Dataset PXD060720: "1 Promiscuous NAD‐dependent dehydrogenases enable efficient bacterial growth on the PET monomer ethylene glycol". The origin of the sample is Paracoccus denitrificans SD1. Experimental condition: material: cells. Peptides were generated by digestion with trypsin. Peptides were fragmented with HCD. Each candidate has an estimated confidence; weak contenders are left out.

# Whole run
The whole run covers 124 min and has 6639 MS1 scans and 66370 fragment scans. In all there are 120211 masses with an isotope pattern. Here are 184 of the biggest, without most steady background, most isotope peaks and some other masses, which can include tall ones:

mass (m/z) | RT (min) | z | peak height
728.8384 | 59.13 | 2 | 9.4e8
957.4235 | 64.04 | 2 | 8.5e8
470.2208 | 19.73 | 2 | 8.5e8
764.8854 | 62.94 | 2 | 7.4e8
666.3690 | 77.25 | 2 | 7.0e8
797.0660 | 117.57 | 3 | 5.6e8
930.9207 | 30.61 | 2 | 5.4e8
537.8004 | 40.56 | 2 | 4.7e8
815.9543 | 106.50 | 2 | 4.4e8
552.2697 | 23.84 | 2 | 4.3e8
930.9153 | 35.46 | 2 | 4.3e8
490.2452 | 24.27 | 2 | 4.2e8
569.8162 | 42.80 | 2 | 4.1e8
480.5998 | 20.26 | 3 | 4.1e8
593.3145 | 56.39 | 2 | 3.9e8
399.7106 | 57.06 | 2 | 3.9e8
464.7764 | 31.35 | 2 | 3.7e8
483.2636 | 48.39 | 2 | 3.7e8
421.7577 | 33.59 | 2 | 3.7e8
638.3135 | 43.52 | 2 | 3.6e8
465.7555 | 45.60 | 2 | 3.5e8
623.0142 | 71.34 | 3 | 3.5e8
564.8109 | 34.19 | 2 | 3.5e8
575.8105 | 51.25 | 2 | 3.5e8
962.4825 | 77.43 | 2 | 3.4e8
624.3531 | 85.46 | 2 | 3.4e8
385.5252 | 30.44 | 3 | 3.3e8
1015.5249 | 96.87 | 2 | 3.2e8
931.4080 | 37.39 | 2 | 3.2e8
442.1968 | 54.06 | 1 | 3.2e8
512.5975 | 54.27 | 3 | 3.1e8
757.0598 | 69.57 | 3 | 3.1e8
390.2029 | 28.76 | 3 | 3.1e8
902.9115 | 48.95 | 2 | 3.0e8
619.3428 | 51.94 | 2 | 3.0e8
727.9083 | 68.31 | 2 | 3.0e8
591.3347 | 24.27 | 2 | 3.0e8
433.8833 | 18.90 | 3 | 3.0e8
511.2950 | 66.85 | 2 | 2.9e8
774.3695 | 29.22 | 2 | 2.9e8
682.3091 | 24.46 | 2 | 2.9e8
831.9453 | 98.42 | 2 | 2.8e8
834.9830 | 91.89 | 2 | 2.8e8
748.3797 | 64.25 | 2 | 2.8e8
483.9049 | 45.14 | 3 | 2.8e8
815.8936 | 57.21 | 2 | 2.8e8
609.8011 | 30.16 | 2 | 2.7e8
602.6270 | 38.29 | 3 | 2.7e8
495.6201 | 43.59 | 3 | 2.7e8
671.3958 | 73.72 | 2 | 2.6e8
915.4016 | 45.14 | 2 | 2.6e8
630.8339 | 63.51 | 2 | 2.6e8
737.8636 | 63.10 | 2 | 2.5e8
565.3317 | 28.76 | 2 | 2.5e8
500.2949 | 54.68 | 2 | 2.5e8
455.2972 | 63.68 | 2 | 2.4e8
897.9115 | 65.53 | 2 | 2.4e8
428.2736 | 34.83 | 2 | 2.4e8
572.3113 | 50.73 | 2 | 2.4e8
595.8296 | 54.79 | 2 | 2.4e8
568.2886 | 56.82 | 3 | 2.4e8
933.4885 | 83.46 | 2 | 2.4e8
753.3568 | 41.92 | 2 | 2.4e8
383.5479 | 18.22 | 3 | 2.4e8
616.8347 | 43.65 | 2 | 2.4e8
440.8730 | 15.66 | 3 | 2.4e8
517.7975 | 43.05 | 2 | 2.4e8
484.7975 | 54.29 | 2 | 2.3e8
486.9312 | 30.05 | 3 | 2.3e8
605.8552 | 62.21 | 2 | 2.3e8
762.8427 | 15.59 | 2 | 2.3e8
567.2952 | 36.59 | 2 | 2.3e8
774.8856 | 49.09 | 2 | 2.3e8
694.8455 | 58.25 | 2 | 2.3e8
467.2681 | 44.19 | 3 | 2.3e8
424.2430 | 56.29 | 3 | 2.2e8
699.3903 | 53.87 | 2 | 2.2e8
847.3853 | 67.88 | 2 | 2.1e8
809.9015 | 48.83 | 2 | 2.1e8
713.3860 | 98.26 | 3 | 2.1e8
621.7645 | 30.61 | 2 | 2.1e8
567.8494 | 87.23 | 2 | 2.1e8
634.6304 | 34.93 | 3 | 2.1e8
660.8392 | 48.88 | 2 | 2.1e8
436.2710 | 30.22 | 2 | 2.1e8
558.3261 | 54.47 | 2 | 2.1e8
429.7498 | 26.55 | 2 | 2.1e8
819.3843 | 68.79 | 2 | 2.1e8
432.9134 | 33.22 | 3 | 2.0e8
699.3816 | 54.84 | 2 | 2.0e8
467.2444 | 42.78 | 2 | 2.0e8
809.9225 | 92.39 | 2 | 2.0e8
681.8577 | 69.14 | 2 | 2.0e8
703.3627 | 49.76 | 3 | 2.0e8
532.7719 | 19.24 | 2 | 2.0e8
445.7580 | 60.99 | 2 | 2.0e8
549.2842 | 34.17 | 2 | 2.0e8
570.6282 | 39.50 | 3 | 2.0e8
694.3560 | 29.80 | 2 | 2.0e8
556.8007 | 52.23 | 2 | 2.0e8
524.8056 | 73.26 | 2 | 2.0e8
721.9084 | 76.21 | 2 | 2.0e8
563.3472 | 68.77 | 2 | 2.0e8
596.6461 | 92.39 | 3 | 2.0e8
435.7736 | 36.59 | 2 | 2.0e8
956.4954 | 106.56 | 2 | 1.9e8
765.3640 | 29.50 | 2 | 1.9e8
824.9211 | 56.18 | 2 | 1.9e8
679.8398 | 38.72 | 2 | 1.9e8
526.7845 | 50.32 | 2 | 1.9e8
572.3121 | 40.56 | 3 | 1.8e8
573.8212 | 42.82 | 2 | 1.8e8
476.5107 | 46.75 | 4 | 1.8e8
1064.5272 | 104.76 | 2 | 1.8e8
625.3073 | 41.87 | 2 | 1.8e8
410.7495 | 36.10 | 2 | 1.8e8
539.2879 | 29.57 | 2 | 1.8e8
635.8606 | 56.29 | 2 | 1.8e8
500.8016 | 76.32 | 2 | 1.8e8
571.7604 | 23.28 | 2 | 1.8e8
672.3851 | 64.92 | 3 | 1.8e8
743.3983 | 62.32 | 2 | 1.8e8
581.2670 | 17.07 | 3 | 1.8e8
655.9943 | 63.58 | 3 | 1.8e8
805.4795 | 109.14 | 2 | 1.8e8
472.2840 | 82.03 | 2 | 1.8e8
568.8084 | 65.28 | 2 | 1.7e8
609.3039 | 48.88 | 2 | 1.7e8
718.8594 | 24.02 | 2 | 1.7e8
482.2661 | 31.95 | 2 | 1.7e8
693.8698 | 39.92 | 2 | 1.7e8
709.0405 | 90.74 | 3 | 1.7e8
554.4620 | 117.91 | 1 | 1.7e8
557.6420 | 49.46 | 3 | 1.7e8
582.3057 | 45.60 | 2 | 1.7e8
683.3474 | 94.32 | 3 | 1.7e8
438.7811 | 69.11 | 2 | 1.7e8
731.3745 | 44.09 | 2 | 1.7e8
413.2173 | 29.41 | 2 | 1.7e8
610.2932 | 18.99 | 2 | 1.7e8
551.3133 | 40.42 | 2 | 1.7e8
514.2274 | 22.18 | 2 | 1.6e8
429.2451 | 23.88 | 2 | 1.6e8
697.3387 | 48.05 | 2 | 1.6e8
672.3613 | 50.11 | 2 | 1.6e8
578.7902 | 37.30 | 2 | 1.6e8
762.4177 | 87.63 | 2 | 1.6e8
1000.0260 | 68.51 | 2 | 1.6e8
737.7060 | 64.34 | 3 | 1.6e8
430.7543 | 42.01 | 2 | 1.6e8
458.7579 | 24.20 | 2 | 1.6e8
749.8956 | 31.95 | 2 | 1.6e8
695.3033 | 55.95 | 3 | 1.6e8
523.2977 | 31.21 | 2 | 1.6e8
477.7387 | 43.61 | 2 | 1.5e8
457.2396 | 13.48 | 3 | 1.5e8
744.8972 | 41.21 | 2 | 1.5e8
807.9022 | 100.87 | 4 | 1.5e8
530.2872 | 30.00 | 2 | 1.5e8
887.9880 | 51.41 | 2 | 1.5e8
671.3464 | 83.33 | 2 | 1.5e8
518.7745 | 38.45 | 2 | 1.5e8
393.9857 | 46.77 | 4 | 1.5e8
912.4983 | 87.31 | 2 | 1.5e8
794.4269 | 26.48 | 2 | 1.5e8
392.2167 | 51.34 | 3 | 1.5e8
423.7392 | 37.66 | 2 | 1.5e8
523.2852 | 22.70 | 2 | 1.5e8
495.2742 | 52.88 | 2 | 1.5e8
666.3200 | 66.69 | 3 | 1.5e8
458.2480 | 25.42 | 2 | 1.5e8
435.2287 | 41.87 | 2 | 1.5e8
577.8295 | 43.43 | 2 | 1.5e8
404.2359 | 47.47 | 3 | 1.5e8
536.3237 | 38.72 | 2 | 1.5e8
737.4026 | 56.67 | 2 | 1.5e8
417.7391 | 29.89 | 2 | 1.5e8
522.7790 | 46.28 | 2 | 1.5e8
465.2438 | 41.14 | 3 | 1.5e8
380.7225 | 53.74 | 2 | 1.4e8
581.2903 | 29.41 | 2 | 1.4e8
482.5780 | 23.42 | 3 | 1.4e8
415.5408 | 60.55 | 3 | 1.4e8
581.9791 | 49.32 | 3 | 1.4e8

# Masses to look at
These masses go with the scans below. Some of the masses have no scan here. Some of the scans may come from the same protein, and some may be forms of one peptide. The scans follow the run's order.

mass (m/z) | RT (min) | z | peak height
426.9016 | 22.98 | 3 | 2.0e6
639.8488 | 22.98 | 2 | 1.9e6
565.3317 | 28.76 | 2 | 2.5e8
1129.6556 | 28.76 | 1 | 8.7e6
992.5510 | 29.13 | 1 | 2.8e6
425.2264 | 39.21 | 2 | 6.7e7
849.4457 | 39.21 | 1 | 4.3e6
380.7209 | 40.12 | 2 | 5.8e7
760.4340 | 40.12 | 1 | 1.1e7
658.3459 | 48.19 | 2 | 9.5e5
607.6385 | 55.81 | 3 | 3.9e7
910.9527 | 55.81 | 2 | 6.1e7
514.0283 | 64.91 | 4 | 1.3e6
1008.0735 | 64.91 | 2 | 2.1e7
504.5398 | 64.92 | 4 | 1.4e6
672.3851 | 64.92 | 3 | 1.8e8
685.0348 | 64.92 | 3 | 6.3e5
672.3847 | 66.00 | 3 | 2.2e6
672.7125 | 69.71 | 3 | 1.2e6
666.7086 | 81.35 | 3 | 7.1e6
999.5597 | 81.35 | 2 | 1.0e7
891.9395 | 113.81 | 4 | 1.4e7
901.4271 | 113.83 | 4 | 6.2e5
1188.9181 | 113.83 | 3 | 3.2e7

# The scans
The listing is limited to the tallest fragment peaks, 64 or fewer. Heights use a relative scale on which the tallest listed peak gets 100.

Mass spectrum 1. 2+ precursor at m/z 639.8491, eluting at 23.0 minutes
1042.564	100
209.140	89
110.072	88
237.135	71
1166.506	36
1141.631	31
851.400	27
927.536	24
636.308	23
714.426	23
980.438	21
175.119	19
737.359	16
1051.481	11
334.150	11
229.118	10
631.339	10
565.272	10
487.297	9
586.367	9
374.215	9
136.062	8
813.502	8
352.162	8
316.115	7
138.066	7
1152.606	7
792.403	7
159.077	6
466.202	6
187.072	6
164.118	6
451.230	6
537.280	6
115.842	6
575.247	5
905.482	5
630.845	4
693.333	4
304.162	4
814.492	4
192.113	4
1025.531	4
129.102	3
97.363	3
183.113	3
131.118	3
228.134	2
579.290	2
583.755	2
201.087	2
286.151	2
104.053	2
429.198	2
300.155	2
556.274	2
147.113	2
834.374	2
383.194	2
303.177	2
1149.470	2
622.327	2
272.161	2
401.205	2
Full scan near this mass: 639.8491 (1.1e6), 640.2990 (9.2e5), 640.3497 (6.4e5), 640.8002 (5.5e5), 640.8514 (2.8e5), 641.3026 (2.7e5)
Candidates, best first:
- HVDNVQVIAQR [0.99]
Ion assignments:
110.07  immonium H
175.12  y1
209.14  a2
228.13  VQ internal
237.14  b2
286.15  y2-NH3
303.18  y2
334.15  b3-H2O
352.16  b3
374.22  y3
466.20  b4
487.30  y4
537.28  a5
565.27  b5
586.37  y5
630.85  precursor-H2O^2+
631.34  precursor-NH3^2+
693.33  b6
714.43  y6
792.40  b7
905.48  b8
927.54  y8
1025.53  y9-NH3
1042.56  y9
1141.63  y10

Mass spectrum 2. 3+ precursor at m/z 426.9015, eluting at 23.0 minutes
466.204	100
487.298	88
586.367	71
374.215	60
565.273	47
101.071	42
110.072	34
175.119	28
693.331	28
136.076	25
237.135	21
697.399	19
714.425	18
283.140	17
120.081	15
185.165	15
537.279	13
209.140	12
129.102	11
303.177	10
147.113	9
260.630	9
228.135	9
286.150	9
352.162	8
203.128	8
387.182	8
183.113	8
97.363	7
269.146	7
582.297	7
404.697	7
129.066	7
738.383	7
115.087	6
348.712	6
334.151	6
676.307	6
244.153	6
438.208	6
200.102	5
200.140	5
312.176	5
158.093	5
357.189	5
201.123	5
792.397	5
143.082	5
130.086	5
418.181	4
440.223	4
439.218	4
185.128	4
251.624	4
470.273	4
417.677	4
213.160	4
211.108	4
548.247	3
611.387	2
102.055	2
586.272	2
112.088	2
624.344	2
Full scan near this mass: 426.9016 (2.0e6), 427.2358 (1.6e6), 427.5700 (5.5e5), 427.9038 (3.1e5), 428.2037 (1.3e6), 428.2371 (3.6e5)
Same neutral mass as scan 1, in a different charge state and at about the same time. Recurring here: that scan's b6, b7, y1, y2, y3, y4, y5 and y6.
Candidates, best first:
- HVDNVQVIAQR [0.99]
Ion assignments:
101.07  immonium Q
110.07  immonium H
112.09  immonium R-NH3
158.09  y1-NH3
175.12  y1
185.13  IA internal
185.17  VI-CO internal
200.10  AQ internal
200.14  VQ-CO internal
209.14  a2
213.16  VI internal
228.14  VQ internal
237.14  b2
244.15  y4^2+
283.14  b5^2+
286.15  y2-NH3
303.18  y2
334.15  b3-H2O
352.16  b3
357.19  y3-NH3
374.22  y3
438.21  a4
466.20  b4
470.27  y4-NH3
487.30  y4
537.28  a5
548.25  b5-NH3
565.27  b5
586.37  y5
676.31  b6-NH3
693.33  b6
697.40  y6-NH3
714.43  y6
792.40  b7

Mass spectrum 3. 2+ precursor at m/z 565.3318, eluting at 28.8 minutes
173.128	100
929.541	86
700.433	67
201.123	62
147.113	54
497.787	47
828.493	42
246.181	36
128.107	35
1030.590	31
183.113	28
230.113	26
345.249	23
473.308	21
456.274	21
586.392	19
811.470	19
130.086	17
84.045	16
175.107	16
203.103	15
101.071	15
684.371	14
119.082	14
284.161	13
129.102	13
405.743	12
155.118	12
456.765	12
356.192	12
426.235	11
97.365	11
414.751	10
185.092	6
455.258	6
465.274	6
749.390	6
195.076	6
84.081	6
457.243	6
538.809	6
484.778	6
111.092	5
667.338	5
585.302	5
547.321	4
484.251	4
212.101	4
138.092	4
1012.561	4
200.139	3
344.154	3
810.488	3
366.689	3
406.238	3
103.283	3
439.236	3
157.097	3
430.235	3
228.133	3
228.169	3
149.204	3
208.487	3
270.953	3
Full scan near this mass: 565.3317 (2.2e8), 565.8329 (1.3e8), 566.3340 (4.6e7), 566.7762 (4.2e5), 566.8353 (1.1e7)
Candidates, best first:
- VTTQNLQVVK [0.99]
Ion assignments:
84.05  immonium Q-NH3
84.08  immonium K-NH3
101.07  immonium Q
129.10  y1-H2O
130.09  y1-NH3
147.11  y1
173.13  a2
175.11  TT-CO internal
183.11  b2-H2O
185.09  TT-H2O internal
200.14  NL-CO internal
201.12  b2
203.10  TT internal
212.10  TQ-H2O internal
228.13  NL internal
228.17  y2-H2O
230.11  TQ internal
246.18  y2
284.16  b3-H2O
344.15  TQN internal
345.25  y3
356.19  QNL internal
406.24  y7-NH3^2+
414.75  y7^2+
455.26  NLQV internal
456.77  y8-NH3^2+
457.24  TQNL internal
465.27  y8^2+
473.31  y4
484.25  QNLQ internal
586.39  y5
700.43  y6
811.47  y7-NH3
828.49  y7
929.54  y8
1030.59  y9

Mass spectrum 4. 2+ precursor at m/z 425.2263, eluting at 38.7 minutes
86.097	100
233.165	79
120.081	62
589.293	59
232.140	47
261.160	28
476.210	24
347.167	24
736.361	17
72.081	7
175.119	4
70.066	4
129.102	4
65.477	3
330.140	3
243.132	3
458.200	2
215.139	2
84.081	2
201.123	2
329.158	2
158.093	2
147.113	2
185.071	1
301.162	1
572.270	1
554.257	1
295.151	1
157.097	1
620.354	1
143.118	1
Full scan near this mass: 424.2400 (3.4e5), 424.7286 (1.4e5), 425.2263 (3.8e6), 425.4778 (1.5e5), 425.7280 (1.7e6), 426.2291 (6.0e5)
Candidates, best first:
- LFLEDGR [0.99]
Ion assignments:
86.10  immonium L/I
120.08  immonium F
158.09  y1-NH3
175.12  y1
215.14  LE-CO internal
232.14  y2
233.17  a2
243.13  LE internal
261.16  b2
295.15  y5^2+
329.16  y3-H2O
330.14  y3-NH3
347.17  y3
458.20  y4-H2O
476.21  y4
572.27  y5-NH3
589.29  y5
736.36  y6

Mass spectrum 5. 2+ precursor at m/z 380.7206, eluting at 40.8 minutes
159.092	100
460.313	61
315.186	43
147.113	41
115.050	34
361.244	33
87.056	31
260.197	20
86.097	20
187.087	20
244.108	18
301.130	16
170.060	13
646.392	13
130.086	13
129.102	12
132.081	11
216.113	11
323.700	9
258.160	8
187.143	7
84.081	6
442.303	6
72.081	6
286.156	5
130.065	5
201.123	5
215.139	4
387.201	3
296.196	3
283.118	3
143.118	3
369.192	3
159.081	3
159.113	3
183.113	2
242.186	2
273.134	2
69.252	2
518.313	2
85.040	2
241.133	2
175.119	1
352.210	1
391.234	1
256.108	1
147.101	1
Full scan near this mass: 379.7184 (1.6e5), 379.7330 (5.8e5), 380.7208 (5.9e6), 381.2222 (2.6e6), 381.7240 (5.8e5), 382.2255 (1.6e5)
Candidates, best first:
- GGWVTIK [0.99]
Ion assignments:
72.08  immonium V
84.08  immonium K-NH3
86.10  immonium L/I
87.06  a2
115.05  b2
129.10  y1-H2O
130.09  y1-NH3
147.11  y1
159.09  immonium W
183.11  VT-H2O internal
187.14  TI-CO internal
201.12  VT internal
215.14  TI internal
216.11  GW-CO internal
242.19  y2-H2O
244.11  GW internal
258.16  WV-CO internal
260.20  y2
273.13  a3
283.12  b3-H2O
286.16  WV internal
301.13  b3
315.19  y5-NH3^2+
323.70  y5^2+
352.21  y6^2+
361.24  y3
369.19  WVT-H2O internal
387.20  WVT internal
442.30  y4-H2O
460.31  y4
646.39  y5

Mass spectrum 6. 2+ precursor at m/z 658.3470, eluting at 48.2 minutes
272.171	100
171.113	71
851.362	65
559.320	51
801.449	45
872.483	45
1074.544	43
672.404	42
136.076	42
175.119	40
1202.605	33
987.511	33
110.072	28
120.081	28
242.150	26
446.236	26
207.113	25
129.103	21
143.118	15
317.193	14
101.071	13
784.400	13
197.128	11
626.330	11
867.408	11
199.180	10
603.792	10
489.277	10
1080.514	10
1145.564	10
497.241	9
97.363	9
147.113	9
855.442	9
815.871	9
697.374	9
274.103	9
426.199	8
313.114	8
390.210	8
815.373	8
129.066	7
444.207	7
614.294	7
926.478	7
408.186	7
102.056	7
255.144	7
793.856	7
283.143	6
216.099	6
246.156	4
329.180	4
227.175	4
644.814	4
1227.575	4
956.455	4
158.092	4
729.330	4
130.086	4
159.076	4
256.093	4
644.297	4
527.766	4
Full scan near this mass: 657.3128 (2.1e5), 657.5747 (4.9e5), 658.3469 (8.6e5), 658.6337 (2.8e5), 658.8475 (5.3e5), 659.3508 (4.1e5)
Candidates, best first:
- LGASDAEIIEAAR [0.99]
Ion assignments:
101.07  GA-CO internal
102.06  immonium E
129.07  GA internal
143.12  a2
158.09  y1-NH3
159.08  AS internal
171.11  b2
175.12  y1
199.18  II-CO internal
216.10  GAS internal
227.18  II internal
242.15  b3
246.16  y2
256.09  ASD-H2O internal
274.10  ASD internal
317.19  y3
329.18  b4
426.20  b5-H2O
444.21  b5
446.24  y4
559.32  y5
672.40  y6
801.45  y7
872.48  y8
987.51  y9
1074.54  y10
1202.61  y12

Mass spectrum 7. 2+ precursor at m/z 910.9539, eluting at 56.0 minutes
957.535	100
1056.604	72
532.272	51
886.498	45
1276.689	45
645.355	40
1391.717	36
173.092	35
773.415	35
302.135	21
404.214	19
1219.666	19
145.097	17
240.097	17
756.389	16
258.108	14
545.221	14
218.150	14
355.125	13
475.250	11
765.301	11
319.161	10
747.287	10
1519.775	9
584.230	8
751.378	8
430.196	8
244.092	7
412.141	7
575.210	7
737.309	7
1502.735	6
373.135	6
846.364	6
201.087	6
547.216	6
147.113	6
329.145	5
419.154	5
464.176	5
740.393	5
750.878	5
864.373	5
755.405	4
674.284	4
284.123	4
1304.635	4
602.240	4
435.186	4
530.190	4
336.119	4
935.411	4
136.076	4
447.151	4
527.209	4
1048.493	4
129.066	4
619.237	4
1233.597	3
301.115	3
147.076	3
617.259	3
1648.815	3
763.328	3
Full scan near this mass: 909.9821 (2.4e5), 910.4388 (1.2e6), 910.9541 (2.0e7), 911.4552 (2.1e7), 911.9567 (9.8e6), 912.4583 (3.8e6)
Candidates, best first:
- TAEQDGYVALQLGAGEAK [0.99]
Ion assignments:
129.07  GA internal
136.08  immonium Y
145.10  a2
147.11  y1
173.09  b2
201.09  AE internal
218.15  y2
240.10  EQ-H2O internal
244.09  QD internal
258.11  EQ internal
284.12  b3-H2O
301.12  QDG internal
302.14  b3
329.15  AEQ internal
336.12  DGY internal
355.13  EQD-H2O internal
373.14  EQD internal
404.21  y4
430.20  b4
435.19  DGYV internal
464.18  QDGY internal
475.25  y5
527.21  b5-H2O
532.27  y6
545.22  b5
584.23  b6-H2O
602.24  b6
645.36  y7
737.31  a7
747.29  b7-H2O
755.41  y8-H2O
756.39  y8-NH3
765.30  b7
773.42  y8
846.36  b8-H2O
864.37  b8
886.50  y9
935.41  b9
957.54  y10
1048.49  b10
1056.60  y11
1219.67  y12
1276.69  y13
1391.72  y14
1502.74  y15-NH3
1519.78  y15
1648.82  y16

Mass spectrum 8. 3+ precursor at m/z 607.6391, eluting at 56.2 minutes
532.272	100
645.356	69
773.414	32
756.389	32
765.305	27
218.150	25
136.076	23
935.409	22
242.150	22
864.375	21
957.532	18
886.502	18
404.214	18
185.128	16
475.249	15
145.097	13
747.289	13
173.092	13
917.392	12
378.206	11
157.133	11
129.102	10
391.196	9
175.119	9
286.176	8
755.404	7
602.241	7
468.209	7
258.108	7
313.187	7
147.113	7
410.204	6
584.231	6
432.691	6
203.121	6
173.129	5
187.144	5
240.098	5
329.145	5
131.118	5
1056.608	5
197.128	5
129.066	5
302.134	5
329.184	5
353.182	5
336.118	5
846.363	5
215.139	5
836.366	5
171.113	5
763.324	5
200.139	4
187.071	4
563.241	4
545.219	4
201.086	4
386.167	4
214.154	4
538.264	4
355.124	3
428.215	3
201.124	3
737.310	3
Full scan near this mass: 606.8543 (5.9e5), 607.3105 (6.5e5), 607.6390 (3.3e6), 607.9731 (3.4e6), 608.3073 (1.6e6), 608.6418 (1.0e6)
Same neutral mass as scan 7, at another charge and at about the same time. Recurring here: that scan's y4, y5, y6, y7, y8, y9, y10 and y11.
Candidates, best first:
- TAEQDGYVALQLGAGEAK [0.99]
Ion assignments:
129.07  GA internal
129.10  y1-H2O
136.08  immonium Y
145.10  a2
147.11  y1
157.13  AL-CO internal
171.11  VA internal
173.09  b2
185.13  AL internal
187.07  GE internal
200.14  y2-H2O
201.09  AE internal
201.12  y2-NH3
214.15  LQ-CO internal
218.15  y2
240.10  EQ-H2O internal
242.15  LQ internal
258.11  EQ internal
302.13  b3
313.19  ALQ internal
329.15  AEQ internal
329.18  y3-H2O
336.12  DGY internal
378.21  y8-H2O^2+
391.20  GYVA internal
404.21  y4
475.25  y5
532.27  y6
545.22  b5
584.23  b6-H2O
602.24  b6
645.36  y7
737.31  a7
747.29  b7-H2O
755.40  y8-H2O
756.39  y8-NH3
765.31  b7
773.41  y8
846.36  b8-H2O
864.38  b8
886.50  y9
917.39  b9-H2O
935.41  b9
957.53  y10
1056.61  y11

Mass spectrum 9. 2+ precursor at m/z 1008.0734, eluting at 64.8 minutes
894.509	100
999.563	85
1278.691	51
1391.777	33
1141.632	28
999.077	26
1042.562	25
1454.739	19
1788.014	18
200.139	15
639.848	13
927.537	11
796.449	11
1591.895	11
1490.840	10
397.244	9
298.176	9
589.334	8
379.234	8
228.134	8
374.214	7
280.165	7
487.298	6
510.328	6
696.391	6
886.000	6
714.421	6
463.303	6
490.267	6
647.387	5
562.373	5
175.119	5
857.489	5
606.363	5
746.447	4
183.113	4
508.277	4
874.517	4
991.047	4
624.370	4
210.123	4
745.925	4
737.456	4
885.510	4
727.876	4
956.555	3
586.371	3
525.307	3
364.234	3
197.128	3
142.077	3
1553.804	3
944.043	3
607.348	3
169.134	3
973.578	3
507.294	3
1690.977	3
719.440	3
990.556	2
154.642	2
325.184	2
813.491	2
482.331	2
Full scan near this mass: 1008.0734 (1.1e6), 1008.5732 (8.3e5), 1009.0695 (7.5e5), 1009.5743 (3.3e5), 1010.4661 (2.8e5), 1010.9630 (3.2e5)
Against scan 1, the neutral mass is about 736.45 Da heavier. The peaks in common include that scan's y1, y3, y4, y5, y6, y8, y9 and y10. Moved by the same mass: that scan's b2 to 973.58 (b9 here).
Candidates, best first:
- QVPVTVLHVDNVQVIAQR [0.99]
Ion assignments:
169.13  VP-CO internal
175.12  y1
197.13  VP internal
200.14  a2
210.12  b2-H2O
228.13  b2
280.17  PVT-H2O internal
298.18  PVT internal
325.18  b3
374.21  y3
397.24  VPVT internal
487.30  y4
507.29  b5-H2O
508.28  b5-NH3
510.33  PVTVL internal
525.31  b5
586.37  y5
606.36  b6-H2O
607.35  b6-NH3
624.37  b6
639.85  y11^2+
647.39  PVTVLH internal
696.39  y12^2+
714.42  y6
719.44  b7-H2O
737.46  b7
745.93  y13^2+
796.45  y14^2+
813.49  y7
857.49  b8-NH3
874.52  b8
885.51  y16-H2O^2+
886.00  y16-NH3^2+
894.51  y16^2+
927.54  y8
944.04  y17^2+
956.56  b9-NH3
973.58  b9
999.08  precursor-H2O^2+
999.56  precursor-NH3^2+
1042.56  y9
1141.63  y10
1278.69  y11
1391.78  y12
1490.84  y13
1591.90  y14
1788.01  y16
Probable second peptide in the scan: LIHVVPPAVAQAGMETGVAR, 2+, precursor 1008.56. Ions: b3 364.23, b4 463.30, b5 562.37, y15 1454.74, y16 1553.80

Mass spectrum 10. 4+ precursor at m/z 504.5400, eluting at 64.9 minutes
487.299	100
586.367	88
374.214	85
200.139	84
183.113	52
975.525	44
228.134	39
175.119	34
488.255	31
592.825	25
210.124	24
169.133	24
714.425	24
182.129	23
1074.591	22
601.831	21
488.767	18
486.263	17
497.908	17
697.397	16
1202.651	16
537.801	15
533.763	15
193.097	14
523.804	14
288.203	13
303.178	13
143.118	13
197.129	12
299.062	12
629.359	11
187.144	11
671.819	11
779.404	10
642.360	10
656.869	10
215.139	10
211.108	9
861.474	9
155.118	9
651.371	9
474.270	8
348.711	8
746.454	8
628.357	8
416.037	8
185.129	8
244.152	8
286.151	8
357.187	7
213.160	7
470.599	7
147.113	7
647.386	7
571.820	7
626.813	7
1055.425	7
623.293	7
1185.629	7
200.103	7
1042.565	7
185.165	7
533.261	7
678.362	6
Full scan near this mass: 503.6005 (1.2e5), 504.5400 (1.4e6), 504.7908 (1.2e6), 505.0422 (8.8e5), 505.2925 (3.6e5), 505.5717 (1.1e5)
The same neutral mass as scan 9, in a different charge state and at about the same time. The peaks in common include scan 9's b2, y1, y3, y4, y5, y6 and y9.
Candidates, best first:
- QVPVTVLHVDNVQVIAQR [0.99]
Ion assignments:
169.13  VP-CO internal
175.12  y1
185.13  IA internal
185.17  VL-CO internal
197.13  VP internal
200.10  AQ internal
200.14  a2
210.12  b2-H2O
211.11  b2-NH3
213.16  VL internal
228.13  b2
244.15  y4^2+
286.15  y2-NH3
303.18  y2
357.19  y3-NH3
374.21  y3
487.30  y4
586.37  y5
592.83  b11-H2O^2+
601.83  b11^2+
642.36  b12-H2O^2+
647.39  PVTVLH internal
651.37  b12^2+
697.40  y6-NH3
714.43  y6
1042.57  y9
1185.63  b11-NH3
1202.65  b11

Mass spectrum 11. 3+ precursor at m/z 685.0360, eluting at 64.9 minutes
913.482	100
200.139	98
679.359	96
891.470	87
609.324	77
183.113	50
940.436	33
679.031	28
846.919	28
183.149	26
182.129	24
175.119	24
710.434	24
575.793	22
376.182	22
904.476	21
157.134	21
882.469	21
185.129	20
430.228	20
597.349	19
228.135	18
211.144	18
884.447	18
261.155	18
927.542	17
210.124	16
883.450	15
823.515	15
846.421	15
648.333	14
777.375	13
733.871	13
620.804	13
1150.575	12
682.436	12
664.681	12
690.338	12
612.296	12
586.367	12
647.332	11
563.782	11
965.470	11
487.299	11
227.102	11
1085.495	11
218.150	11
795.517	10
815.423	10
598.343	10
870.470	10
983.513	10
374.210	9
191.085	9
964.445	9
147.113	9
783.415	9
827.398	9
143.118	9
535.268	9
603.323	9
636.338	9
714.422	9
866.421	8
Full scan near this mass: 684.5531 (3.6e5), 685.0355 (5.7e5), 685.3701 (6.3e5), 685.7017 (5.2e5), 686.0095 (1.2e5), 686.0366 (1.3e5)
Relative to scan 9, this peptide measures about 37.95 Da heavier. Recurring here: scan 9's b2, y1, y3, y4, y5, y6 and y8. Moved by the same mass, divided by the ion's charge: that scan's y14^2+ to 815.42, y16^2+ to 913.48.
Candidates, best first:
- QVPVTVLHVDNVQVIAQR, carrying a potassium ion in place of a proton (+37.956 Da) at an undetermined site [0.90]
Ion assignments:
175.12  y1
200.14  a2
210.12  b2-H2O
228.14  b2
374.21  y3
487.30  y4
563.78  b10^2+
586.37  y5
609.32  y16^3+
612.30  b11-NH3^2+
620.80  b11^2+
679.03  precursor-H2O^3+
679.36  precursor-NH3^3+
714.42  y6
815.42  y14^2+
904.48  y16-H2O^2+
913.48  y16^2+
927.54  y8

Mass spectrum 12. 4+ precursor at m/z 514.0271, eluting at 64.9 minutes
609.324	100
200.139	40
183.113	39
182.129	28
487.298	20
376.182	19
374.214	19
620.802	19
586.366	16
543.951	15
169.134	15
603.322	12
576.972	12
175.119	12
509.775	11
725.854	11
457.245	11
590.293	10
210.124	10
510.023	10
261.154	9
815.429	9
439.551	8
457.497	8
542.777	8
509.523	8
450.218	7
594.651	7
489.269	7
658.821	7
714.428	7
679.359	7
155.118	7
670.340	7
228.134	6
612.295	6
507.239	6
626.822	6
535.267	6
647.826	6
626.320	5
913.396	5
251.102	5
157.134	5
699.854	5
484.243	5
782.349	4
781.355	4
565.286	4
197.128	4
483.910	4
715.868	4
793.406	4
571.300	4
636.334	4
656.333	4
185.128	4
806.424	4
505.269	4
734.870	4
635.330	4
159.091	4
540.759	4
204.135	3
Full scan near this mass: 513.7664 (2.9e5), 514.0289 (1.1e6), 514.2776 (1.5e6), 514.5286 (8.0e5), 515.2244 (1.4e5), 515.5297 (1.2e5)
Compared with scan 9, the neutral mass is about 37.95 Da heavier. The peaks in common include that scan's b2, y1, y3, y4, y5 and y6. Moved by the same mass, divided by the ion's charge: that scan's y11^2+ to 658.82, y14^2+ to 815.43.
Candidates, best first:
- QVPVTVLHVDNVQVIAQR + a calcium ion in place of two protons (+37.947 Da) (site open) [0.90]
Ion assignments:
157.13  IA-CO internal
169.13  VP-CO internal
175.12  y1
185.13  IA internal
197.13  VP internal
200.14  a2
210.12  b2-H2O
228.13  b2
374.21  y3
439.55  y11^3+
457.25  y16^4+
457.50  y16^4+ 13C
487.30  y4
509.52  precursor-H2O^4+
509.78  precursor-NH3^4+
510.02  precursor-NH3^4+ 13C
540.76  y9^2+
543.95  y14^3+
576.97  y15^3+
586.37  y5
590.29  y10^2+
609.32  y16^3+
612.30  b11-NH3^2+
620.80  b11^2+
658.82  y11^2+
670.34  b12^2+
714.43  y6
725.85  b13-NH3^2+
806.42  y14-H2O^2+
815.43  y14^2+

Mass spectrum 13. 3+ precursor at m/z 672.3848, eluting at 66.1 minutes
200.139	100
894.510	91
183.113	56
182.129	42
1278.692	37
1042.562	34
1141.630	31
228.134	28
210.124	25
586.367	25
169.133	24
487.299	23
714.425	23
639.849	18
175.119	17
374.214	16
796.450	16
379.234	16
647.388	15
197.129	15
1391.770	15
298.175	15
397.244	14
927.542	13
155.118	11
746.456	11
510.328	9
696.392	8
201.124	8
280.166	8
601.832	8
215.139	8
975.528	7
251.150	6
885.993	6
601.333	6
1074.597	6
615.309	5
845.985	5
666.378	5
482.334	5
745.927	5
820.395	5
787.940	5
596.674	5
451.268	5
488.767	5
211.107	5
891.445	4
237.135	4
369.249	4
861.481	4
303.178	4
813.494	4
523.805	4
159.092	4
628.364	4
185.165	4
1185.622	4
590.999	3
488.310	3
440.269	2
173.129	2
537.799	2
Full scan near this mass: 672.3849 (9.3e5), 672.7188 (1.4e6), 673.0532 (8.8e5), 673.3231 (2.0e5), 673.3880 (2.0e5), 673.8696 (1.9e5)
Same neutral mass as scan 9, at another charge. Shared peaks include scan 9's y10, y11, y11^2+, y12, y12^2+, y13^2+, y14^2+ and y16^2+.
Candidates, best first:
- QVPVTVLHVDNVQVIAQR [0.99]
Ion assignments:
169.13  VP-CO internal
173.13  VT-CO internal
175.12  y1
183.11  VT-H2O internal
197.13  VP internal
200.14  a2
201.12  VT internal
210.12  b2-H2O
211.11  b2-NH3
228.13  b2
237.14  HV internal
251.15  LH internal
280.17  PVT-H2O internal
298.18  PVT internal
303.18  y2
374.21  y3
397.24  VPVT internal
451.27  TVLH internal
487.30  y4
510.33  PVTVL internal
586.37  y5
596.67  y16^3+
601.83  b11^2+
639.85  y11^2+
647.39  PVTVLH internal
666.38  precursor-H2O^3+
696.39  y12^2+
714.43  y6
745.93  y13^2+
787.94  y14-NH3^2+
796.45  y14^2+
813.49  y7
845.99  y15^2+
885.99  y16-NH3^2+
894.51  y16^2+
927.54  y8
1042.56  y9
1141.63  y10
1185.62  b11-NH3
1278.69  y11
1391.77  y12

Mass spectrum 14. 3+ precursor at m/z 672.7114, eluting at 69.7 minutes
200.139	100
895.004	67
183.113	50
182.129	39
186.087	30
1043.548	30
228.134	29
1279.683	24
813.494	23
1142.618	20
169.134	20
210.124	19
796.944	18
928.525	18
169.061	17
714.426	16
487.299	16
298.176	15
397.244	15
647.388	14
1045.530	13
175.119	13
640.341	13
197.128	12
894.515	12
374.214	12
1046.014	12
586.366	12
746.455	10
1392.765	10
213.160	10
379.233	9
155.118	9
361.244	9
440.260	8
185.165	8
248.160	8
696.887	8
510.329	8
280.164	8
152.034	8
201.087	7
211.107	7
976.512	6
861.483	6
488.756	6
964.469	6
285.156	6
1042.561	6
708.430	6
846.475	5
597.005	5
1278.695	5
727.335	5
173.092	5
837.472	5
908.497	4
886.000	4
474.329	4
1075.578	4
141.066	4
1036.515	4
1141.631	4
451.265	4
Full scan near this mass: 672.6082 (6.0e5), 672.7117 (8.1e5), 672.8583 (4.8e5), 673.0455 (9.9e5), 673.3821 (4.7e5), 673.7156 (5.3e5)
Relative to scan 13, this peptide measures about 0.98 Da heavier. Recurring here: that scan's b2, y1, y3, y4, y5, y6 and y7. Moved by the same mass, divided by the ion's charge: that scan's y8 to 928.53, y9 to 1043.55, y10 to 1142.62, y11 to 1279.68, y11^2+ to 640.34.
Candidates, best first:
- QVPVTVLHVDN(deam)VQVIAQR [0.99]
Ion assignments:
169.13  VP-CO internal
175.12  y1
185.17  VL-CO internal
197.13  VP internal
200.14  a2
210.12  b2-H2O
211.11  b2-NH3
213.16  VL internal
228.13  b2
280.16  PVT-H2O internal
298.18  PVT internal
374.21  y3
397.24  VPVT internal
451.27  TVLH internal
487.30  y4
510.33  PVTVL internal
586.37  y5
597.01  y16^3+
640.34  y11^2+
647.39  PVTVLH internal
696.89  y12^2+
714.43  y6
796.94  y14^2+
813.49  y7
837.47  y15-H2O^2+
846.48  y15^2+
886.00  y16-H2O^2+
895.00  y16^2+
928.53  y8
1043.55  y9
1142.62  y10
1279.68  y11
1392.77  y12

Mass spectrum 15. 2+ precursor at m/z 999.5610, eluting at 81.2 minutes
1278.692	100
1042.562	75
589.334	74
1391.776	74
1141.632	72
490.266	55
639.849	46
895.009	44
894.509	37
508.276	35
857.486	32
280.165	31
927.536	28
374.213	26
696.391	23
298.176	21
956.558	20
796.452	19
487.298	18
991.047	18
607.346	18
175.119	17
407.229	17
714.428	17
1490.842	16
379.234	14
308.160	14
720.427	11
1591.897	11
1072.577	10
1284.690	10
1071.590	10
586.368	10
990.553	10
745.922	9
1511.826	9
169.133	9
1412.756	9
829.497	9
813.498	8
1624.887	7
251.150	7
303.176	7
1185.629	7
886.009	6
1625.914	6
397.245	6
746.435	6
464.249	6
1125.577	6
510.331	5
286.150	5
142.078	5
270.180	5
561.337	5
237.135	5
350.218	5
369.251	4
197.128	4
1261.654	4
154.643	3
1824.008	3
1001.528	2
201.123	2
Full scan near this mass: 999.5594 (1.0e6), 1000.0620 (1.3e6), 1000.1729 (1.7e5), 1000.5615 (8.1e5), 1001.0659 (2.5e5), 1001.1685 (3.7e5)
Relative to scan 10, the neutral mass is about 17.02 Da lighter. Recurring here: scan 10's y1, y2, y3, y4, y5, y6 and y9. Shifted by that mass: that scan's b11 to 1185.63.
Candidates, best first:
- (pyro)-QVPVTVLHVDNVQVIAQR [0.99]
Ion assignments:
169.13  VP-CO internal
175.12  y1
197.13  VP internal
201.12  VT internal
237.14  HV internal
251.15  LH internal
280.17  a3
286.15  y2-NH3
298.18  PVT internal
303.18  y2
308.16  b3
350.22  VLH internal
374.21  y3
379.23  a4
397.25  VPVT internal
407.23  b4
487.30  y4
490.27  b5-H2O
508.28  b5
510.33  PVTVL internal
586.37  y5
589.33  b6-H2O
607.35  b6
639.85  y11^2+
696.39  y12^2+
714.43  y6
720.43  b7
745.92  y13^2+
796.45  y14^2+
813.50  y7
829.50  a8
857.49  b8
894.51  y16^2+
895.01  y16^2+ 13C
927.54  y8
956.56  b9
990.55  precursor-H2O^2+
991.05  precursor-NH3^2+
1042.56  y9
1071.59  b10
1141.63  y10
1185.63  b11
1261.65  y11-NH3
1278.69  y11
1284.69  b12
1391.78  y12
1412.76  b13
1490.84  y13
1511.83  b14
1591.90  y14
1624.89  b15
1824.01  b17

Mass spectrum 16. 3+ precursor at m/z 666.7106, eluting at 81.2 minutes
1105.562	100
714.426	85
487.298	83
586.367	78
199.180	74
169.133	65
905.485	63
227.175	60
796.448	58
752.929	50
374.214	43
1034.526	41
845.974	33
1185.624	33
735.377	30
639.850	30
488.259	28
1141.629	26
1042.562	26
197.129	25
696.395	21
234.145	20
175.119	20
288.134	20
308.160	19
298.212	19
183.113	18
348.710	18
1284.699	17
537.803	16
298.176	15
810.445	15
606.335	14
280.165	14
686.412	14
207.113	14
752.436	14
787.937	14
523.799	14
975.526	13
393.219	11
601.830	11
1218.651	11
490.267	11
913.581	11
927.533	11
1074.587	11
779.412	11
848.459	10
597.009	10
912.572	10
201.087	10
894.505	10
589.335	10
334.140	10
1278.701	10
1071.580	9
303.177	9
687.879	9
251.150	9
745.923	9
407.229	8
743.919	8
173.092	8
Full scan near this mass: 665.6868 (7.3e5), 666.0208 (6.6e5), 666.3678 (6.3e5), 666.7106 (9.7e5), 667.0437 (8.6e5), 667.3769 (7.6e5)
Same neutral mass as scan 15, in a different charge state and at about the same time. Shared peaks include that scan's y9, y10, y11, y11^2+, y12^2+, y13^2+, y14^2+ and y16^2+.
Candidates, best first:
- (pyro)-QVPVTVLHVDNVQVIAQR [0.99]
Ion assignments:
169.13  VP-CO internal
175.12  y1
183.11  a2
197.13  VP internal
251.15  LH internal
280.17  a3
298.18  PVT internal
303.18  y2
308.16  b3
374.21  y3
407.23  b4
487.30  y4
490.27  b5-H2O
586.37  y5
589.34  b6-H2O
639.85  y11^2+
687.88  y12-NH3^2+
696.40  y12^2+
714.43  y6
745.92  y13^2+
787.94  y14-NH3^2+
796.45  y14^2+
845.97  y15^2+
894.51  y16^2+
927.53  y8
1042.56  y9
1071.58  b10
1141.63  y10
1185.62  b11
1278.70  y11
1284.70  b12

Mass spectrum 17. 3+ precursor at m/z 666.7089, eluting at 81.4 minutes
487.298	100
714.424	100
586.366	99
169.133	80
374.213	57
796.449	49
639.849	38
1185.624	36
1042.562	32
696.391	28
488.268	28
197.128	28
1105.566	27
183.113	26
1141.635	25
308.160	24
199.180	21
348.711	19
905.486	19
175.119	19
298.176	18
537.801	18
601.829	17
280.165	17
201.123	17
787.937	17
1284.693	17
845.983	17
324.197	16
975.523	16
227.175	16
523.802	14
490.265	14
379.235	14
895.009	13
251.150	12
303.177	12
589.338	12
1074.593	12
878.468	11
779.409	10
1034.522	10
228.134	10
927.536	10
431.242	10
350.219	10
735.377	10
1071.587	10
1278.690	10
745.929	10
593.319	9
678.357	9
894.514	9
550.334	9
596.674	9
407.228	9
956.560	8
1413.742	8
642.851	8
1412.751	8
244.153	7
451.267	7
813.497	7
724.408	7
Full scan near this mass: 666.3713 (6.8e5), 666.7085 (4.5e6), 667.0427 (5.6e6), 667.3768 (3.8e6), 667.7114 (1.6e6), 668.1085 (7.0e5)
Same neutral mass as scan 15, in a different charge state and at about the same time. Recurring here: scan 15's y9, y10, y11, y11^2+, y12^2+, y13^2+, y14^2+ and y16^2+.
Candidates, best first:
- (pyro)-QVPVTVLHVDNVQVIAQR [0.99]
Ion assignments:
169.13  VP-CO internal
175.12  y1
183.11  a2
197.13  VP internal
201.12  VT internal
228.13  VQ internal
244.15  y4^2+
251.15  LH internal
280.17  a3
298.18  PVT internal
303.18  y2
308.16  b3
350.22  VLH internal
374.21  y3
379.24  a4
407.23  b4
451.27  TVLH internal
487.30  y4
490.27  b5-H2O
586.37  y5
589.34  b6-H2O
593.32  b11^2+
596.67  y16^3+
639.85  y11^2+
642.85  b12^2+
696.39  y12^2+
714.42  y6
745.93  y13^2+
787.94  y14-NH3^2+
796.45  y14^2+
813.50  y7
845.98  y15^2+
894.51  y16^2+
895.01  y16^2+ 13C
927.54  y8
956.56  b9
1042.56  y9
1071.59  b10
1141.64  y10
1185.62  b11
1278.69  y11
1284.69  b12
1412.75  b13
1413.74  b13 13C

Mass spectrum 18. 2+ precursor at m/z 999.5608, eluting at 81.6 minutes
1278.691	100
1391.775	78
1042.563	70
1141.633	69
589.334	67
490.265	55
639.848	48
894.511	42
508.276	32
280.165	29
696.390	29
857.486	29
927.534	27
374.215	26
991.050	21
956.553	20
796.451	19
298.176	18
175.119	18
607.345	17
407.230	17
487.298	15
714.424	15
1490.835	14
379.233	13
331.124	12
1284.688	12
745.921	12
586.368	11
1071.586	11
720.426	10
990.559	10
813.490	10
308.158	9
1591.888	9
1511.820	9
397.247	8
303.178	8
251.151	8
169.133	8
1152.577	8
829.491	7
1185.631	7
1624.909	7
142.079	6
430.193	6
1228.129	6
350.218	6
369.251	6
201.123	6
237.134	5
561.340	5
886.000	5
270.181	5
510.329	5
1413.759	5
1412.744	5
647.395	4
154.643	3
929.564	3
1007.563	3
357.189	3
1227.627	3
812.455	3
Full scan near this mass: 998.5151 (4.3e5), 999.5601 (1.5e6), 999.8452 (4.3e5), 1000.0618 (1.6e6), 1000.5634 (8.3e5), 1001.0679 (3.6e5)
The same precursor as scan 15 and at about the same time. Shared peaks include scan 15's y11^2+, y12, y12^2+, y13, y13^2+, y14, y14^2+ and y16^2+.
Candidates, best first:
- (pyro)-QVPVTVLHVDNVQVIAQR [0.99]
Ion assignments:
175.12  y1
201.12  VT internal
237.13  HV internal
251.15  LH internal
280.17  a3
298.18  PVT internal
303.18  y2
308.16  b3
350.22  VLH internal
357.19  y3-NH3
374.22  y3
379.23  a4
397.25  VPVT internal
407.23  b4
487.30  y4
490.27  b5-H2O
508.28  b5
510.33  PVTVL internal
586.37  y5
589.33  b6-H2O
607.35  b6
639.85  y11^2+
696.39  y12^2+
714.42  y6
720.43  b7
745.92  y13^2+
796.45  y14^2+
813.49  y7
829.49  a8
857.49  b8
886.00  y16-NH3^2+
894.51  y16^2+
927.53  y8
956.55  b9
990.56  precursor-H2O^2+
991.05  precursor-NH3^2+
1042.56  y9
1071.59  b10
1141.63  y10
1185.63  b11
1278.69  y11
1284.69  b12
1391.78  y12
1412.74  b13
1413.76  b13 13C
1490.84  y13
1511.82  b14
1591.89  y14
1624.91  b15

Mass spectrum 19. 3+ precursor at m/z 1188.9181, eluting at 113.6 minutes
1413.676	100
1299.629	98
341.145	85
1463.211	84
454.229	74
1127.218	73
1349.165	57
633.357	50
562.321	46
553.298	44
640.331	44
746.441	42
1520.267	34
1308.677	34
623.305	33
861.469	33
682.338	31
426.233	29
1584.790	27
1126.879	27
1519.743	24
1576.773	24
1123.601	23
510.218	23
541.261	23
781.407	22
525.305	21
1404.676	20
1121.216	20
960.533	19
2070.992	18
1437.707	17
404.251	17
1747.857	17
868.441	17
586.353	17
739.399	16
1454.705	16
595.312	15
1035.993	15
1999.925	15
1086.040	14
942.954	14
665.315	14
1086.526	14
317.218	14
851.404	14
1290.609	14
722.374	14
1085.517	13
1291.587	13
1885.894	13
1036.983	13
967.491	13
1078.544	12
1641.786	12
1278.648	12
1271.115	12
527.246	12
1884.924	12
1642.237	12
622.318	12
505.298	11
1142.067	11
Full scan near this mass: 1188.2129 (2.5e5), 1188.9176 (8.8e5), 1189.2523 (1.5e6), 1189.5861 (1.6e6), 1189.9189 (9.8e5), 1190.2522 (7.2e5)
Candidates, best first:
- VSPENLVEVGEEIVADHYFEGQYVDIAGTSIGK [0.99]
Ion assignments:
317.22  y3
341.15  PEN internal
404.25  y4
454.23  PENL internal
505.30  y5
510.22  b5-NH3
527.25  b5
553.30  y11-H2O^2+
562.32  y6
622.32  b6-H2O
623.31  b6-NH3
633.36  y7
640.33  b6
682.34  PENLVE internal
722.37  b7-NH3
739.40  b7
746.44  y8
861.47  y9
868.44  b8
942.95  y17^2+
960.53  y10
1035.99  y19^2+
1085.52  y20^2+
1123.60  y11
1126.88  y31^3+
1127.22  y31^3+ 13C
1142.07  y21^2+
1271.12  y23^2+
1290.61  y24-H2O^2+
1299.63  y24^2+
1308.68  y13
1349.17  y25^2+
1404.68  y26-H2O^2+
1413.68  y26^2+
1437.71  y14
1454.71  y27-NH3^2+
1463.21  y27^2+
1519.74  y28^2+
1576.77  y29^2+
1584.79  y15
1747.86  y16
1884.92  y17
1999.93  y18
2070.99  y19

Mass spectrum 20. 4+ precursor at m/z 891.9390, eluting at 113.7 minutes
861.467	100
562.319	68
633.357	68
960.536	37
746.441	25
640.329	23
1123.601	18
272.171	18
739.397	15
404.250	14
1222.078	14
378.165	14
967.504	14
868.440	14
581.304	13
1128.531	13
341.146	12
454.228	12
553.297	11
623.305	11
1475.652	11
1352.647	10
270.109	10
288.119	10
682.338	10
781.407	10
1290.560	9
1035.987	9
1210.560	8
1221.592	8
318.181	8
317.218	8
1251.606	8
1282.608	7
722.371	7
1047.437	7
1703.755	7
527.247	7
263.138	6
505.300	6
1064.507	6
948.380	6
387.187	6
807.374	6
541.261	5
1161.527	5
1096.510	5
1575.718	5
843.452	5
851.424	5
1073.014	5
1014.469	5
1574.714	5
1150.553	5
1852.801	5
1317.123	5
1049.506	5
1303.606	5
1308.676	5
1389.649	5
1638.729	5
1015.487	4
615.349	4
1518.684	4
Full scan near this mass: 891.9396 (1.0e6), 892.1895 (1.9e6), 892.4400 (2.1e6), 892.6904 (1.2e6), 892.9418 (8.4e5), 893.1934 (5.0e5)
Same neutral mass as scan 19, at another charge and at about the same time. The peaks in common include scan 19's y6, y7, y8, y9, y10, y11, y13 and y19^2+.
Candidates, best first:
- VSPENLVEVGEEIVADHYFEGQYVDIAGTSIGK [0.99]
Ion assignments:
263.14  YV internal
317.22  y3
341.15  PEN internal
378.17  YVD internal
404.25  y4
454.23  PENL internal
505.30  y5
527.25  b5
553.30  y11-H2O^2+
562.32  y6
615.35  y7-H2O
623.31  b6-NH3
633.36  y7
640.33  b6
682.34  PENLVE internal
722.37  b7-NH3
739.40  b7
746.44  y8
843.45  y9-H2O
851.42  b8-NH3
861.47  y9
868.44  b8
960.54  y10
967.50  b9
1035.99  y19^2+
1064.51  b19^2+
1123.60  y11
1221.59  b22^2+
1282.61  b12
1308.68  y13
1352.65  b24^2+

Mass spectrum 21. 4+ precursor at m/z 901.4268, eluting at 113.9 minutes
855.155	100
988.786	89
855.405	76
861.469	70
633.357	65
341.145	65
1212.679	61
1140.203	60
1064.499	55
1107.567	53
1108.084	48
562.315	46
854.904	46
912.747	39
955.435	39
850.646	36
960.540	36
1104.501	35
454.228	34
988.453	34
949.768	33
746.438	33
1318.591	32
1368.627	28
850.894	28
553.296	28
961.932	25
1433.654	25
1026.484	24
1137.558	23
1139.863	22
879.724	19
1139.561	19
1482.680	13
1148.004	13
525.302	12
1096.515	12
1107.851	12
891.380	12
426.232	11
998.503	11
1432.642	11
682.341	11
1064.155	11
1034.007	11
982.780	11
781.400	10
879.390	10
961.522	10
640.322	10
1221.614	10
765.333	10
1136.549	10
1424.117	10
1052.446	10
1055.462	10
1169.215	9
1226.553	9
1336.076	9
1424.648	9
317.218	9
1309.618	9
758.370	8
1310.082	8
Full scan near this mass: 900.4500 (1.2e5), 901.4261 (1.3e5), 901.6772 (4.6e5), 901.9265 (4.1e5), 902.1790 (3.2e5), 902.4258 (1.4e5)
Candidates, best first:
- VSPENLVEVGEEIVADHYFEGQYVDIAGTSIGK with a calcium ion in place of two protons (+37.947 Da); the site is not settled [0.40]
- other [0.60]
Ion assignments:
317.22  y3
341.15  PEN internal
454.23  PENL internal
553.30  y11-H2O^2+
562.32  y6
633.36  y7
640.32  b6
682.34  PENLVE internal
746.44  y8
854.90  y31^4+
855.16  y31^4+ 13C
855.41  y31^4+ 13C2
861.47  y9
879.39  y24^3+
879.72  y24^3+ 13C
955.44  y26^3+
960.54  y10
961.93  y17^2+
988.45  y27^3+
988.79  y27^3+ 13C
1064.16  y29^3+
1064.50  b19^2+
1104.50  y20^2+
1136.55  b11-NH3
1148.00  b20^2+
1310.08  y24-NH3^2+
1318.59  y24^2+
1424.12  y26-NH3^2+
1432.64  y26^2+

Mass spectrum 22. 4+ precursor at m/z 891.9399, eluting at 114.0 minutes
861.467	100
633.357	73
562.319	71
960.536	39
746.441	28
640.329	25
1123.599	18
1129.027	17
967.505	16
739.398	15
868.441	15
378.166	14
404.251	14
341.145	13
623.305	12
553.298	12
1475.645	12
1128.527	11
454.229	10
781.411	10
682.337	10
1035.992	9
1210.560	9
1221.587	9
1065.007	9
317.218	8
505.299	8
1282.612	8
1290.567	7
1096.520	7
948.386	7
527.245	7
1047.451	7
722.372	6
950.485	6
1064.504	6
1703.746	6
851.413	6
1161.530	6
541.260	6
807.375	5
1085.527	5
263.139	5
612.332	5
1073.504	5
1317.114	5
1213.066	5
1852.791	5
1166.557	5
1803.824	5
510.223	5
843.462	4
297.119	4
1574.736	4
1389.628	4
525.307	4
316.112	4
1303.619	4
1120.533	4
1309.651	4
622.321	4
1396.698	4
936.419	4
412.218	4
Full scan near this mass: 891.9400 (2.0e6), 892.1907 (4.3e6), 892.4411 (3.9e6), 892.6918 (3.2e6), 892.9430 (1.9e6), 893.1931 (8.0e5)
Same neutral mass as scan 19, at another charge and at about the same time. Recurring here: that scan's y6, y7, y8, y9, y10, y11, y19^2+ and y20^2+.
Candidates, best first:
- VSPENLVEVGEEIVADHYFEGQYVDIAGTSIGK [0.99]
Ion assignments:
263.14  YV internal
316.11  GEE internal
317.22  y3
341.15  PEN internal
378.17  YVD internal
404.25  y4
454.23  PENL internal
505.30  y5
510.22  b5-NH3
527.25  b5
553.30  y11-H2O^2+
562.32  y6
612.33  a6
622.32  b6-H2O
623.31  b6-NH3
633.36  y7
640.33  b6
682.34  PENLVE internal
722.37  b7-NH3
739.40  b7
746.44  y8
843.46  y9-H2O
851.41  b8-NH3
861.47  y9
868.44  b8
950.49  b9-NH3
960.54  y10
967.51  b9
1035.99  y19^2+
1085.53  y20^2+
1120.53  b20-NH3^2+
1123.60  y11
1129.03  b20^2+
1213.07  b22-NH3^2+
1221.59  b22^2+
1282.61  b12

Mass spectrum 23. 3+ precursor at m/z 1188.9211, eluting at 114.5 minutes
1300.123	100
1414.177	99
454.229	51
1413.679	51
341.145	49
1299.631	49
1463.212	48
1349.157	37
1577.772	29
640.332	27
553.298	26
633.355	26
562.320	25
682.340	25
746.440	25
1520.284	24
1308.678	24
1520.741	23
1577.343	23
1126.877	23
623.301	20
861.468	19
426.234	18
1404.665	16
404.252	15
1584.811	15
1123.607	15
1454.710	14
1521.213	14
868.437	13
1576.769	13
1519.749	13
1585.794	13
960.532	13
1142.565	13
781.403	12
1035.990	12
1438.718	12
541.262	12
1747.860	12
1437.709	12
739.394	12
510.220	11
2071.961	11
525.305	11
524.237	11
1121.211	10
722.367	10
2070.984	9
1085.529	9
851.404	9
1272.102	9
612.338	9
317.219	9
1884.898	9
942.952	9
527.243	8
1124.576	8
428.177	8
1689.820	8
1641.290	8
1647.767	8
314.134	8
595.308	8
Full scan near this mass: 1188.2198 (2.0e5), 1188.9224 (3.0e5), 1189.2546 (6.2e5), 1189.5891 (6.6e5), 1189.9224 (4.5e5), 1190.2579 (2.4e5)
The same precursor as scan 19. Shared peaks include that scan's y20^2+, y24^2+, y25^2+, y26^2+, y27^2+, y28^2+, y29^2+ and y31^3+.
Candidates, best first:
- VSPENLVEVGEEIVADHYFEGQYVDIAGTSIGK [0.99]
Ion assignments:
314.13  SPE internal
317.22  y3
341.15  PEN internal
404.25  y4
428.18  SPEN internal
454.23  PENL internal
510.22  b5-NH3
527.24  b5
553.30  y11-H2O^2+
562.32  y6
612.34  a6
623.30  b6-NH3
633.36  y7
640.33  b6
682.34  PENLVE internal
722.37  b7-NH3
739.39  b7
746.44  y8
851.40  b8-NH3
861.47  y9
868.44  b8
942.95  y17^2+
960.53  y10
1035.99  y19^2+
1085.53  y20^2+
1123.61  y11
1126.88  y31^3+
1299.63  y24^2+
1300.12  y24^2+ 13C
1308.68  y13
1349.16  y25^2+
1404.67  y26-H2O^2+
1413.68  y26^2+
1414.18  y26^2+ 13C
1437.71  y14
1438.72  y14 13C
1454.71  y27-NH3^2+
1463.21  y27^2+
1519.75  y28^2+
1576.77  y29^2+
1584.81  y15
1641.29  y30^2+
1689.82  y31^2+
1747.86  y16
1884.90  y17
2070.98  y19

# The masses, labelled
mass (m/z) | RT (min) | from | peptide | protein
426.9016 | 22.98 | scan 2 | HVDNVQVIAQR | rplC
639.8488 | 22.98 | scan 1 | HVDNVQVIAQR | rplC
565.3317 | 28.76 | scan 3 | VTTQNLQVVK | rplC
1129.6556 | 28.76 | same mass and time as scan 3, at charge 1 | VTTQNLQVVK | rplC
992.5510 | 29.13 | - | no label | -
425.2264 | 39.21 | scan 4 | LFLEDGR | rplC
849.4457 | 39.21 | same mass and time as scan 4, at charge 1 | LFLEDGR | rplC
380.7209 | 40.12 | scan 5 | GGWVTIK | rplC
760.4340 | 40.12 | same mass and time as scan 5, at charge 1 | GGWVTIK | rplC
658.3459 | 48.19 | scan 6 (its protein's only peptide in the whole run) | LGASDAEIIEAAR | ABC transporter related protein (A1B9S0) (rests on one peptide)
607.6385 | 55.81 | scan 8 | TAEQDGYVALQLGAGEAK | rplC
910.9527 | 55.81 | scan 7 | TAEQDGYVALQLGAGEAK | rplC
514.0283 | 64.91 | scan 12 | QVPVTVLHVDNVQVIAQR and a calcium ion in place of two protons (+37.947 Da), position not fixed by the fragments | rplC
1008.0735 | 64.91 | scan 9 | QVPVTVLHVDNVQVIAQR | rplC
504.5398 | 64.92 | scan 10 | QVPVTVLHVDNVQVIAQR | rplC
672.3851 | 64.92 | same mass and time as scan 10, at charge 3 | QVPVTVLHVDNVQVIAQR | rplC
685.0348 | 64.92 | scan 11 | QVPVTVLHVDNVQVIAQR + a potassium ion in place of a proton (+37.956 Da) (site open) | rplC
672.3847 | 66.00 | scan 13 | QVPVTVLHVDNVQVIAQR | rplC
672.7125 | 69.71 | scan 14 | QVPVTVLHVDN(deam)VQVIAQR | rplC
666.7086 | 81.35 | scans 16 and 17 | (pyro)-QVPVTVLHVDNVQVIAQR | rplC
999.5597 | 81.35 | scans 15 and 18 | (pyro)-QVPVTVLHVDNVQVIAQR | rplC
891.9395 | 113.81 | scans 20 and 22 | VSPENLVEVGEEIVADHYFEGQYVDIAGTSIGK | rplC
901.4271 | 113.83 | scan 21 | VSPENLVEVGEEIVADHYFEGQYVDIAGTSIGK, carrying a calcium ion in place of two protons (+37.947 Da) at an undetermined site (only a guess) | rplC, if the peptide is right
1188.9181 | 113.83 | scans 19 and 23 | VSPENLVEVGEEIVADHYFEGQYVDIAGTSIGK | rplC

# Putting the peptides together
- Scans 1, 2, 3, 4, 5, 7, 8, 9, 10, 11, 12, 13, 14, 15, 16, 17, 18, 19, 20, 22 and 23: 7 peptides of Large ribosomal subunit protein uL3 (rplC, A1B027). These scans cover residues 16-58, 86-118, 172-181 and 200-206 of its 245 residues. Scan 21 may belong here too.